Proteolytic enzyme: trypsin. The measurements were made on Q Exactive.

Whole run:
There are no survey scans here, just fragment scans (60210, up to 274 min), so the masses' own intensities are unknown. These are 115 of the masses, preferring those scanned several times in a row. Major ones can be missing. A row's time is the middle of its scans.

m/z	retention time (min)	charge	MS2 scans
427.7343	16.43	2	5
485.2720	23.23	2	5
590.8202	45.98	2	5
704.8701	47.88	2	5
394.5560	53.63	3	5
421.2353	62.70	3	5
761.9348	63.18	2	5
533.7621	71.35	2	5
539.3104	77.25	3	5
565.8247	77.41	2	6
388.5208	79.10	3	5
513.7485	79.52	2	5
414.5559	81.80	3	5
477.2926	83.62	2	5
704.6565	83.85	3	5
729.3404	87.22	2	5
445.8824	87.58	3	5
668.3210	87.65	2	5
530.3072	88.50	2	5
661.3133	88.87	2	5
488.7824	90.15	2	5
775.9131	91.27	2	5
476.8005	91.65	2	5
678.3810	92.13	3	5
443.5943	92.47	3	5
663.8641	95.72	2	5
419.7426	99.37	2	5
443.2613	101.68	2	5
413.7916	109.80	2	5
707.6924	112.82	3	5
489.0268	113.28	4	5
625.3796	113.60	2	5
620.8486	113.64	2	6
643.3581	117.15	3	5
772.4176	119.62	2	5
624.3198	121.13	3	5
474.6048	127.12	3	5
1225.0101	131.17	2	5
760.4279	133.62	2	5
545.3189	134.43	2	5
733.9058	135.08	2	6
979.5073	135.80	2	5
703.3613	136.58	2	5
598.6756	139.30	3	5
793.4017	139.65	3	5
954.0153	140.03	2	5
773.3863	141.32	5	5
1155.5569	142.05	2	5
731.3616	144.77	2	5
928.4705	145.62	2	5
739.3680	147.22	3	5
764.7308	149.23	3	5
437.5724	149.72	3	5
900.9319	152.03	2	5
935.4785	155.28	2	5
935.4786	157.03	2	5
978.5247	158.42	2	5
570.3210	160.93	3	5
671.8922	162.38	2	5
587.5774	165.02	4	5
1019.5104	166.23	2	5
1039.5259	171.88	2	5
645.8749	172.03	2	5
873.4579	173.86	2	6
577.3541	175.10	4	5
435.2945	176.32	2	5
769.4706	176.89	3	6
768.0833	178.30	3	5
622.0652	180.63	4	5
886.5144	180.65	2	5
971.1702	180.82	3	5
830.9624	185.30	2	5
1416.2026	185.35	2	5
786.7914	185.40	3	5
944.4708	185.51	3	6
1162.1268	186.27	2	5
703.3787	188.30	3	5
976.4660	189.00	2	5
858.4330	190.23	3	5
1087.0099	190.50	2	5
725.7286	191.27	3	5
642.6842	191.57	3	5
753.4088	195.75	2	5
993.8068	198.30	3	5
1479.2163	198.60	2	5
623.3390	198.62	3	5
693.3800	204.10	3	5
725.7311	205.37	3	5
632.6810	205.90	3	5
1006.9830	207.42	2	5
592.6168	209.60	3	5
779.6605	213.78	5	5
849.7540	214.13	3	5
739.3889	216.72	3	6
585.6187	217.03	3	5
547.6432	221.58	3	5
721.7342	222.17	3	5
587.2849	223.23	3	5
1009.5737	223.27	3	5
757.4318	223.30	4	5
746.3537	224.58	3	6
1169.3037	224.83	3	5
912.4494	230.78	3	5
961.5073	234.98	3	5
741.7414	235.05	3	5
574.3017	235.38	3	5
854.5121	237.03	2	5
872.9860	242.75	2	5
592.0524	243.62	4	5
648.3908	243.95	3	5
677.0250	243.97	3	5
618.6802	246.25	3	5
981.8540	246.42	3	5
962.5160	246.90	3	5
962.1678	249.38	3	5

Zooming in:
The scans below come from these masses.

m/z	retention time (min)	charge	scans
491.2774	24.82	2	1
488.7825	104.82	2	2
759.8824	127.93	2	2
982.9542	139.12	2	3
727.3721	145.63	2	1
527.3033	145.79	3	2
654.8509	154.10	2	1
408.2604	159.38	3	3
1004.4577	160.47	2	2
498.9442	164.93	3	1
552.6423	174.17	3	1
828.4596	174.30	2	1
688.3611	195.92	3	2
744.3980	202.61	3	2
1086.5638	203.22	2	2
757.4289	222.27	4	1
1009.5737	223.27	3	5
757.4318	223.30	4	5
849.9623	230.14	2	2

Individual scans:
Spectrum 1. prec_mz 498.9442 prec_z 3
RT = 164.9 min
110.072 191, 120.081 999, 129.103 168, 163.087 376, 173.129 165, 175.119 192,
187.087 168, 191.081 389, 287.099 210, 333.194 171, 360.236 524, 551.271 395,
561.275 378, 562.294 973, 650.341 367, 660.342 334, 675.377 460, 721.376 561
Assignments: 175.119 y1, 360.236 y3, 562.294 y5, 675.377 y6, 551.271 b4, 650.341 b5, 721.376 b6, 110.072 imm(H)
Suggested sequence: [Carbamyl]-WLHAVAVLSDGKR
Match confidence: more likely than not, 80%
Other candidates: anything else [less likely, 20%]

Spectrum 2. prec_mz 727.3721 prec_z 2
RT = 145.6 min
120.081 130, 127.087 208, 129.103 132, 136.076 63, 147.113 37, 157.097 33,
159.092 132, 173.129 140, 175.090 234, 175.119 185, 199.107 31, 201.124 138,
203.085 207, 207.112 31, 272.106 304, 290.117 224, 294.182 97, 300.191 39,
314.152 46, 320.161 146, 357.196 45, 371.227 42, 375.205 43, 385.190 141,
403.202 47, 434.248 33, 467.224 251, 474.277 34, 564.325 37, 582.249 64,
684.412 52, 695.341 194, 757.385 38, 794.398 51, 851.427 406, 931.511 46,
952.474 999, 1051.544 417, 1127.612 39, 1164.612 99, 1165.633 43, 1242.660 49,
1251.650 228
Assignments: 175.119 y1, 467.224 y3, 582.249 y4, 695.341 y5, 794.398 y6, 851.427 y7, 952.474 y8, 1051.544 y9, 1164.612 y10, 1251.650 y11, 203.085 b2, 290.117 b3, 403.202 b4, 272.106 b3-H2O, 385.190 b4-H2O, 175.090 a2, 375.205 a4, 129.103 int(GV-CO), 157.097 int(GV), 173.129 int(SL-CO), 201.124 int(SL), 300.191 int(SLV), 371.227 int(LVTG), 136.076 imm(Y)
Suggested sequence: AMSLVTGVLDYER
Match confidence: almost certain, 99%
Other candidates: nothing close

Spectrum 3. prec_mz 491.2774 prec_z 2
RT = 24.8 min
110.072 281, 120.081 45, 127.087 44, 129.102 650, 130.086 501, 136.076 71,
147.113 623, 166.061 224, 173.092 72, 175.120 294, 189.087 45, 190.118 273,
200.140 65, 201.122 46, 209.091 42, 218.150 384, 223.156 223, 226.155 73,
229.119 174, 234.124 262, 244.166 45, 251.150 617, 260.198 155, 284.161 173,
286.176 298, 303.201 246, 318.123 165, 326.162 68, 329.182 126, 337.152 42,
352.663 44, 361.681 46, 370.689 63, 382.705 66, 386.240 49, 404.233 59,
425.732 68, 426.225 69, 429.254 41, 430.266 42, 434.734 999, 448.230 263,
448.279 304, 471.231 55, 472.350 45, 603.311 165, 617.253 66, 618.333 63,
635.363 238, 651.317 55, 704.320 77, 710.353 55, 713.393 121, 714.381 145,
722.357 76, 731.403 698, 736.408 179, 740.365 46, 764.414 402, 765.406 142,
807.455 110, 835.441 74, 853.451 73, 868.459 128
Assignments: 147.113 y1, 218.150 y2, 731.403 y6, 868.459 y7, 434.734 y7(2+), 251.150 b2, 635.363 b5, 382.705 b6(2+), 835.441 b7, 129.102 y1-H2O, 130.086 y1-NH3, 200.140 y2-H2O, 201.122 y2-NH3, 329.182 y3-H2O, 713.393 y6-H2O, 714.381 y6-NH3, 425.732 y7-H2O(2+), 426.225 y7-NH3(2+), 223.156 a2, 110.072 imm(H)
Suggested sequence: LHLRDEAK
Match confidence: almost certain, 99%
Other candidates: nothing close

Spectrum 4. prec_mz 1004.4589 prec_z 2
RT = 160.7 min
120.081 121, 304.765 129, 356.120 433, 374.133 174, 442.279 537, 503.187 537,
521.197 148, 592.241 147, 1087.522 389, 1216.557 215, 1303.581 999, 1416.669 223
Assignments: 442.279 y4, 1087.522 y9, 1216.557 y10, 1303.581 y11, 1416.669 y12, 374.133 b4, 521.197 b5, 592.241 b6, 356.120 b4-H2O, 503.187 b5-H2O, 120.081 imm(F)
Suggested sequence: [Carbamyl]-ADGSFAISEDTWNEPLGR
Match confidence: about even, 40%
Other candidates: anything else [about even, 60%]

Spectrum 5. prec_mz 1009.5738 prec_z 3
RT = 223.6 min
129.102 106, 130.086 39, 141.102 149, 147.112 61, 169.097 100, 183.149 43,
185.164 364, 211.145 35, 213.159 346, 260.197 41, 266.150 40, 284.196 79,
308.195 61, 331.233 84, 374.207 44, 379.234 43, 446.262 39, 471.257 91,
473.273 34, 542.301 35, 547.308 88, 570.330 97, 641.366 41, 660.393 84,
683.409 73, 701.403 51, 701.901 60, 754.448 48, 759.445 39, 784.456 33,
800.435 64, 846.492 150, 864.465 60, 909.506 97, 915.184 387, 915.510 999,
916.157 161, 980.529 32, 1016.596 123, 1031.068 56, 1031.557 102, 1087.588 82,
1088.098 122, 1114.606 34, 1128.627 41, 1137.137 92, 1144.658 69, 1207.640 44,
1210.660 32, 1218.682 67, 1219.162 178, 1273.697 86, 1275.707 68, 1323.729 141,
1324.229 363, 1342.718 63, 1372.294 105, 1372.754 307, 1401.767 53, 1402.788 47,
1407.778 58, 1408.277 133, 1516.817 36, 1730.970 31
Assignments: no assignments
Suggested sequence: none found

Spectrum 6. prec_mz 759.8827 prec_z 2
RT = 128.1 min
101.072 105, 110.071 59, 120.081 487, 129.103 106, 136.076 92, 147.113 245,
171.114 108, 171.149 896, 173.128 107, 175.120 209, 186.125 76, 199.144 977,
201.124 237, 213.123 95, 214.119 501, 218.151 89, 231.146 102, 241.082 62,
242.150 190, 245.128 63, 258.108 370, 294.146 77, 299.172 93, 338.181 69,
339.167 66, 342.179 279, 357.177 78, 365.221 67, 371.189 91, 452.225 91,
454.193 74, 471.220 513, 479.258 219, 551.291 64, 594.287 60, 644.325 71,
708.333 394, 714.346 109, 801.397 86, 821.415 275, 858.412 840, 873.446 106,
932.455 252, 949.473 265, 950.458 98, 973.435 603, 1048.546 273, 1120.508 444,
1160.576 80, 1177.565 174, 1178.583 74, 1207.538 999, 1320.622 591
Assignments: 175.120 y1, 338.181 y2, 452.225 y3, 551.291 y4, 714.346 y5, 801.397 y6, 858.412 y7, 973.435 y8, 1120.508 y9, 1207.538 y10, 1320.622 y11, 199.144 b2, 950.458 b9-H2O, 171.149 a2, 173.128 int(IS-CO), 186.125 int(VN-CO), 201.124 int(IS), 214.119 int(VN), 120.081 imm(F), 136.076 imm(Y)
Suggested sequence: VVISFDGSYVNYR
Match confidence: almost certain, 99%
Other candidates: nothing close

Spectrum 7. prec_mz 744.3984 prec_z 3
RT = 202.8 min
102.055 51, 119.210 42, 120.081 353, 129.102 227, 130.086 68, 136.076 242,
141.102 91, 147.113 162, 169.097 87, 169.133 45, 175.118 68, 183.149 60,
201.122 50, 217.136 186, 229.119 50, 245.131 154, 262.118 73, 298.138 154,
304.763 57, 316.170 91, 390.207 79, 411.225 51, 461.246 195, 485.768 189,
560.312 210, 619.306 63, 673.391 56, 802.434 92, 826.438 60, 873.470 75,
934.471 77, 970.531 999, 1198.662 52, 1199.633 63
Assignments: 175.118 y1, 390.207 y4, 461.246 y5, 560.312 y6, 673.391 y7, 802.434 y8, 873.470 y9, 970.531 y10, 485.768 y10(2+), 1198.662 y12, 934.471 b9, 141.102 int(PA-CO), 169.097 int(PA), 201.122 int(VE-CO), 229.119 int(VE), 298.138 int(PAE), 411.225 int(PAEL), 102.055 imm(E), 120.081 imm(F)
Suggested sequence: [Acetyl]-M[Oxidation]LAVFSGAVVEVPAELVAAGSR
Match confidence: highly likely, 90%
Other candidates: nothing close

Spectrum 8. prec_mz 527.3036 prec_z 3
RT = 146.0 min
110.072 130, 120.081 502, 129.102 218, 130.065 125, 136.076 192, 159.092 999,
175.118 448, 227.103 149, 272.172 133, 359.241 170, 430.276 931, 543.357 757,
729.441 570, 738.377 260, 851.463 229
Assignments: no assignments
Suggested sequence: none found

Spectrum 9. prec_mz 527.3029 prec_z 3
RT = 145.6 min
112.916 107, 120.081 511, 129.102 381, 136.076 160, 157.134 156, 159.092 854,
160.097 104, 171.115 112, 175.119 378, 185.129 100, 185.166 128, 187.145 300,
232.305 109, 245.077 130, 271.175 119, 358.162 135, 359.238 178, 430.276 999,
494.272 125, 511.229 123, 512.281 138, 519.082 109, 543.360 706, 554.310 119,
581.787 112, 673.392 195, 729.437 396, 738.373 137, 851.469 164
Assignments: no assignments
Suggested sequence: unassigned

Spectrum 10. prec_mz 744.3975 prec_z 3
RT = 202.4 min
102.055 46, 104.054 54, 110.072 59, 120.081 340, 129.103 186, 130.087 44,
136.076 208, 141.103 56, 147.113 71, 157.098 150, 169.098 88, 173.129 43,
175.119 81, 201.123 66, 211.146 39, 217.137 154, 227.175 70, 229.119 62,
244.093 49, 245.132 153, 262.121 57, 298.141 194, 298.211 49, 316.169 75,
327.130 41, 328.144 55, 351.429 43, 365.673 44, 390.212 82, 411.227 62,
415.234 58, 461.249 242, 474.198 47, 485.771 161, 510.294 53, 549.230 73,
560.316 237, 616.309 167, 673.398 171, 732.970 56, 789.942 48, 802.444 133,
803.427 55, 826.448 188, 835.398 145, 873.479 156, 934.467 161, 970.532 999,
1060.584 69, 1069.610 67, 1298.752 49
The same precursor as scan 7 and at about the same time. The peaks in common include scan 7's y4, y5, y6, y7, y8, y9, y10 and y10(2+).
Assignments: 175.119 y1, 390.212 y4, 461.249 y5, 560.316 y6, 673.398 y7, 802.444 y8, 873.479 y9, 970.532 y10, 485.771 y10(2+), 1069.610 y11, 835.398 b8, 934.467 b9, 141.103 int(PA-CO), 169.098 int(PA), 201.123 int(VE-CO), 229.119 int(VE), 298.141 int(PAE), 411.227 int(PAEL), 510.294 int(PAELV), 102.055 imm(E), 104.054 imm(M), 120.081 imm(F)
Suggested sequence: [Acetyl]-M[Oxidation]LAVFSGAVVEVPAELVAAGSR
Match confidence: almost certain, 99%
Other candidates: nothing close

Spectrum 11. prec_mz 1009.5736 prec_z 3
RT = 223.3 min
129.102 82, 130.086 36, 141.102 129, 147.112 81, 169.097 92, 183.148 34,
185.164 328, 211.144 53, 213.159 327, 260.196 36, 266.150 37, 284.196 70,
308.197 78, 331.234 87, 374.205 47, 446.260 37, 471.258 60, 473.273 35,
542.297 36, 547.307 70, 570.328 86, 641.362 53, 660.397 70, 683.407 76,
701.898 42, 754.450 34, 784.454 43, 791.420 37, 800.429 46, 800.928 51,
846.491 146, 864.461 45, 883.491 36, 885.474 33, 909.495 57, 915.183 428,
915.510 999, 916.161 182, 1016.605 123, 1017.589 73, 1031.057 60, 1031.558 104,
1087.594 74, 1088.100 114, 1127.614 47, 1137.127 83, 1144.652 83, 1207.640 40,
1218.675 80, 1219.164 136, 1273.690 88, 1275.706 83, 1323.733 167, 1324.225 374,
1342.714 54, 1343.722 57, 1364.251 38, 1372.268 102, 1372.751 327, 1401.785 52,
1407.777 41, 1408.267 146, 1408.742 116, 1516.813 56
Assignments: no assignments
Suggested sequence: no reliable match

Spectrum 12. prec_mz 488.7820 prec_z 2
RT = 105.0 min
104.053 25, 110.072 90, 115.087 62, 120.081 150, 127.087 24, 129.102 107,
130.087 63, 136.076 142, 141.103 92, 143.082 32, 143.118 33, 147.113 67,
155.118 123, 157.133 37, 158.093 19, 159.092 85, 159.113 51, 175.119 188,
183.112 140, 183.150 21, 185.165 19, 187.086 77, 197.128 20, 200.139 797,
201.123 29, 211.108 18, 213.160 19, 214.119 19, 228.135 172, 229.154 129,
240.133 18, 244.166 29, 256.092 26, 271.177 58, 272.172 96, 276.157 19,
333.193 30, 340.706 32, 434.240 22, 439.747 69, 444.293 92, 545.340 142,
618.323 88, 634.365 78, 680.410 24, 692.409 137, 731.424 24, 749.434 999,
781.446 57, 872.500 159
Assignments: 175.119 y1, 444.293 y4, 545.340 y5, 692.409 y6, 749.434 y7, 228.135 b2, 158.093 y1-NH3, 271.177 y2-NH3, 731.424 y7-H2O, 211.108 b2-NH3, 200.139 a2, 185.165 int(VL-CO), 213.160 int(VL), 120.081 imm(F)
Suggested sequence: NIGFTGVLR
Match confidence: highly likely, 90%
Other candidates: nothing close

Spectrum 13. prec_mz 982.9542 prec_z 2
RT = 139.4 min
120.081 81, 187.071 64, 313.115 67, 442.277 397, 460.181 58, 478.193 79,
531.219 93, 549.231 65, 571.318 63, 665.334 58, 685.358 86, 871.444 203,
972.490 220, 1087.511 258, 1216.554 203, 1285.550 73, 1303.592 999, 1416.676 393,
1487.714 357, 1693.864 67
Assignments: 442.277 y4, 571.318 y5, 685.358 y6, 871.444 y7, 972.490 y8, 1087.511 y9, 1216.554 y10, 1303.592 y11, 1416.676 y12, 1487.714 y13, 187.071 b2, 478.193 b5, 549.231 b6, 313.115 b4-H2O, 460.181 b5-H2O, 531.219 b6-H2O, 120.081 imm(F)
Suggested sequence: ADGSFAISEDTWNEPLGR
Match confidence: almost certain, 99%
Other candidates: nothing close

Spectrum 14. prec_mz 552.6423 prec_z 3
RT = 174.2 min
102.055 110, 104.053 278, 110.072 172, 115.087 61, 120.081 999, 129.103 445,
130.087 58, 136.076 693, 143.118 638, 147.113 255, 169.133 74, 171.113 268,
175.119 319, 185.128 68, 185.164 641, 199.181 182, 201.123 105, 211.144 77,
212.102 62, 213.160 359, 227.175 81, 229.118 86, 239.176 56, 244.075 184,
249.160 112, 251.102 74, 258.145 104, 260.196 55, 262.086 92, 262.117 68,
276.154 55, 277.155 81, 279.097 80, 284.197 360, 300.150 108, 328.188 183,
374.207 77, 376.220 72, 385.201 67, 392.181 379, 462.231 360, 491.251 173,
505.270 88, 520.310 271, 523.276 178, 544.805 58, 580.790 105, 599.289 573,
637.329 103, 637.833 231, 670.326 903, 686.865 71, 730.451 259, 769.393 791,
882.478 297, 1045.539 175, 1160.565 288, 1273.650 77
Assignments: 175.119 y1, 462.231 y4, 599.289 y5, 300.150 y5(2+), 670.326 y6, 769.393 y7, 385.201 y7(2+), 882.478 y8, 1045.539 y9, 523.276 y9(2+), 1160.565 y10, 580.790 y10(2+), 1273.650 y11, 637.329 y11(2+), 686.865 y12(2+), 171.113 b2, 284.197 b3, 143.118 a2, 185.164 int(IV-CO), 199.181 int(LI-CO), 201.123 int(LD-CO), 213.160 int(IV), 227.175 int(LI), 229.118 int(LD), 249.160 int(YL-CO), 251.102 int(DY-CO), 277.155 int(YL), 279.097 int(DY), 328.188 int(VLD), 376.220 int(YLV), 392.181 int(LDY), 491.251 int(VLDY), 102.055 imm(E), 110.072 imm(H), 136.076 imm(Y)
Suggested sequence: GLIVLDYLVAHGTER
Match confidence: almost certain, 99%
Other candidates: nothing close

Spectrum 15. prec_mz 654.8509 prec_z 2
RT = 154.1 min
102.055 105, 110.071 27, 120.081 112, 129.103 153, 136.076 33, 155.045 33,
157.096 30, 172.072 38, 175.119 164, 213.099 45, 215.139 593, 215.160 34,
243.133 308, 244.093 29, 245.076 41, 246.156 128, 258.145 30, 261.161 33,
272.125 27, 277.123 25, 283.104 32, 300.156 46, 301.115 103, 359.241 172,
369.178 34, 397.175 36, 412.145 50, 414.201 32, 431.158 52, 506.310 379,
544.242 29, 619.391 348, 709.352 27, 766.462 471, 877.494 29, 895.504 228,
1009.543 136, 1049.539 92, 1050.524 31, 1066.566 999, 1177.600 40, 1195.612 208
Assignments: 175.119 y1, 246.156 y2, 359.241 y3, 506.310 y4, 619.391 y5, 766.462 y6, 895.504 y7, 1009.543 y8, 1066.566 y9, 1195.612 y10, 243.133 b2, 300.156 b3, 414.201 b4, 877.494 y7-H2O, 1049.539 y9-NH3, 1177.600 y10-H2O, 397.175 b4-NH3, 215.139 a2, 172.072 int(GN), 244.093 int(NE), 261.161 int(FL), 283.104 int(EGN-H2O), 301.115 int(EGN), 102.055 imm(E), 120.081 imm(F)
Suggested sequence: LEGNEFLFLAR
Match confidence: almost certain, 99%
Other candidates: nothing close

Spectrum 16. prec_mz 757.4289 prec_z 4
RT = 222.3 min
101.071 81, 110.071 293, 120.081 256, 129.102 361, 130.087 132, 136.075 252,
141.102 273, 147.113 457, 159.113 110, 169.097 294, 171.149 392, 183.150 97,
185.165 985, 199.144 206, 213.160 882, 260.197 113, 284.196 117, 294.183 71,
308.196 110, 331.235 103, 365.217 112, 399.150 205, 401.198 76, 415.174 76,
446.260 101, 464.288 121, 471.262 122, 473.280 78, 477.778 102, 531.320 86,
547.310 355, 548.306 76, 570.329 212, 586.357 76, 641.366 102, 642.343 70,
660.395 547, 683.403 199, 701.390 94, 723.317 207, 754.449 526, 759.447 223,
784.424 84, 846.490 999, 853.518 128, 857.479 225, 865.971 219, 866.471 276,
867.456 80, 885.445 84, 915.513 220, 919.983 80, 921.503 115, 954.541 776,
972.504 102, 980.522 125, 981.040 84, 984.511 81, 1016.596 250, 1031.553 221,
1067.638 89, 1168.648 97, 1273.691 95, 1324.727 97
Assignments: no assignments
Suggested sequence: none found

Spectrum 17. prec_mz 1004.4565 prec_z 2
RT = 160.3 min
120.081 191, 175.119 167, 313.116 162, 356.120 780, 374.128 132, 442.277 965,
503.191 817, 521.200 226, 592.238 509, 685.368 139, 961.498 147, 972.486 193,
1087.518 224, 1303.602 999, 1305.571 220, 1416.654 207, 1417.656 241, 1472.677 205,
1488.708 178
Compared with scan 13, the neutral mass is about 43.00 Da heavier. The peaks in common include scan 13's y4, y6, y8, y9, y11 and y12. Moved by the same mass: that scan's b5 to 521.200, b6 to 592.238.
Assignments: 175.119 y1, 442.277 y4, 685.368 y6, 972.486 y8, 1087.518 y9, 1303.602 y11, 1416.654 y12, 374.128 b4, 521.200 b5, 592.238 b6, 356.120 b4-H2O, 503.191 b5-H2O, 120.081 imm(F), 1417.656 y12 13C
Suggested sequence: [Carbamyl]-ADGSFAISEDTWNEPLGR
Match confidence: highly likely, 90%
Other candidates: nothing close

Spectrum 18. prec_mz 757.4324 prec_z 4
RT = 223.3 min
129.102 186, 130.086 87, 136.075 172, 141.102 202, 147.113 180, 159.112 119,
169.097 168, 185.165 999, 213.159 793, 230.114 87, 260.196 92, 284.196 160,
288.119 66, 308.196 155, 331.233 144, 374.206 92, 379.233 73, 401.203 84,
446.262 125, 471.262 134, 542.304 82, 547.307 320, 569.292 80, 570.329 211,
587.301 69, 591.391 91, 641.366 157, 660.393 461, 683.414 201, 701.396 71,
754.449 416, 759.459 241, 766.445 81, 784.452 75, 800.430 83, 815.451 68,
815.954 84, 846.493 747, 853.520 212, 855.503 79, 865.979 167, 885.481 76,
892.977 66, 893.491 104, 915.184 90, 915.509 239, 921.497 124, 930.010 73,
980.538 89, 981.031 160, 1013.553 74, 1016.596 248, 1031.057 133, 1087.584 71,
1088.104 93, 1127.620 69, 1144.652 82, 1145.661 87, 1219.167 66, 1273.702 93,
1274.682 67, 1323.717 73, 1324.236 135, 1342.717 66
Assignments: no assignments
Suggested sequence: unknown

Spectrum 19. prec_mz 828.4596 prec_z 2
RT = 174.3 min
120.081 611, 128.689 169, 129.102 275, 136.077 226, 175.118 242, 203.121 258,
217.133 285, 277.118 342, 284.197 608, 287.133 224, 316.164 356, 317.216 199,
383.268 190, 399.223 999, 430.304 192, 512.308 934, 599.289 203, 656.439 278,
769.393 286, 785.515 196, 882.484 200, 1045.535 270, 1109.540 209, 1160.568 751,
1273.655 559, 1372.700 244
The same neutral mass as scan 14, at another charge and at about the same time. The peaks in common include that scan's b3, y1, y5, y7, y8, y9, y10 and y11.
Assignments: 175.118 y1, 599.289 y5, 769.393 y7, 882.484 y8, 1045.535 y9, 1160.568 y10, 1273.655 y11, 284.197 b3, 383.268 b4, 287.133 y2-NH3, 136.077 imm(Y)
Suggested sequence: GLIVLDYLVAHGTER
Match confidence: almost certain, 99%
Other candidates: nothing close

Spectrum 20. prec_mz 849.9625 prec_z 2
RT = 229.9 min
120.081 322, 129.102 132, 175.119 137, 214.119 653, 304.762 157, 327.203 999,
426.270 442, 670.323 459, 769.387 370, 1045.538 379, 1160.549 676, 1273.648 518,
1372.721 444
Against scan 14, this peptide measures about 43.01 Da heavier. Shared peaks include scan 14's y1, y6, y7, y9, y10 and y11. Shifted by that mass: scan 14's b2 to 214.119, b3 to 327.203.
Assignments: 175.119 y1, 670.323 y6, 769.387 y7, 1045.538 y9, 1160.549 y10, 1273.648 y11, 1372.721 y12, 214.119 b2, 327.203 b3, 426.270 b4
Suggested sequence: [Carbamyl]-GLIVLDYLVAHGTER
Match confidence: highly likely, 85%
Other candidates: anything else [less likely, 15%]

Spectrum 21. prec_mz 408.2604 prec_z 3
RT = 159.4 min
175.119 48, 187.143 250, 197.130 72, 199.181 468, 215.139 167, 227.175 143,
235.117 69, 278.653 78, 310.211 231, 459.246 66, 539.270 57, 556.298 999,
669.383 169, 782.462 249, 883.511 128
Assignments: no assignments
Suggested sequence: none found

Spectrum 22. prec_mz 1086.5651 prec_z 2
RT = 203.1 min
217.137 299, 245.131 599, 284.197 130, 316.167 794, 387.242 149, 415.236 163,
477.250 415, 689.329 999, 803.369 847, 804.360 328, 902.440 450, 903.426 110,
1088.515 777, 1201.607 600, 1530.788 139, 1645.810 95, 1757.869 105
Assignments: 477.250 y4, 689.329 y6, 803.369 y7, 902.440 y8, 1088.515 y9, 1201.607 y10, 1757.869 y15, 245.131 b2, 316.167 b3, 415.236 b4, 217.137 a2, 387.242 a4, 284.197 int(LAV)
Suggested sequence: MLAVLDTNILWVNPDC[Carbamidomethyl]GLK
Match confidence: almost certain, 99%
Other candidates: nothing close

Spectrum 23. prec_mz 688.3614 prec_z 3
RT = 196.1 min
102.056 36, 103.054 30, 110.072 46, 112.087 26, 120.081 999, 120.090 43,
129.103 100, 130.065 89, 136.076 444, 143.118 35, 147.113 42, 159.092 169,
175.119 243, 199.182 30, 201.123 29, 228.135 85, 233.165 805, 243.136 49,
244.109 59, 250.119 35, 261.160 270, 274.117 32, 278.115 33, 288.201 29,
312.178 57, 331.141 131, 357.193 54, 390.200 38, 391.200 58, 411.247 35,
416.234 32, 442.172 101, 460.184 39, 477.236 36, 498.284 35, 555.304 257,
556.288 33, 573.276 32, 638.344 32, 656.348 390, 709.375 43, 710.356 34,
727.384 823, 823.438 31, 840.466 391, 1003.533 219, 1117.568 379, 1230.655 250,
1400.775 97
Assignments: no assignments
Suggested sequence: unknown

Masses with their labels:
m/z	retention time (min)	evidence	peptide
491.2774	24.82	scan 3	LHLRDEAK
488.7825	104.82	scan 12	NIGFTGVLR
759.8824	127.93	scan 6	VVISFDGSYVNYR
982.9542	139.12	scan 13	ADGSFAISEDTWNEPLGR
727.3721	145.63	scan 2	AMSLVTGVLDYER
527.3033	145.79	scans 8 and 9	unknown
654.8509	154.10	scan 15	LEGNEFLFLAR
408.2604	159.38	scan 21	unknown
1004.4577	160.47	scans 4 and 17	[Carbamyl]-ADGSFAISEDTWNEPLGR
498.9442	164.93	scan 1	[Carbamyl]-WLHAVAVLSDGKR (uncertain)
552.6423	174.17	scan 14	GLIVLDYLVAHGTER
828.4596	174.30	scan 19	GLIVLDYLVAHGTER
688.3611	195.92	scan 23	unknown
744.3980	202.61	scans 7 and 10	[Acetyl]-M[Oxidation]LAVFSGAVVEVPAELVAAGSR
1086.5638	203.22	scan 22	MLAVLDTNILWVNPDC[Carbamidomethyl]GLK
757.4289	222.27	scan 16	unknown
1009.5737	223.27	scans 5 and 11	unknown
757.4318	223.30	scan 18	unknown
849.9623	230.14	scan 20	[Carbamyl]-GLIVLDYLVAHGTER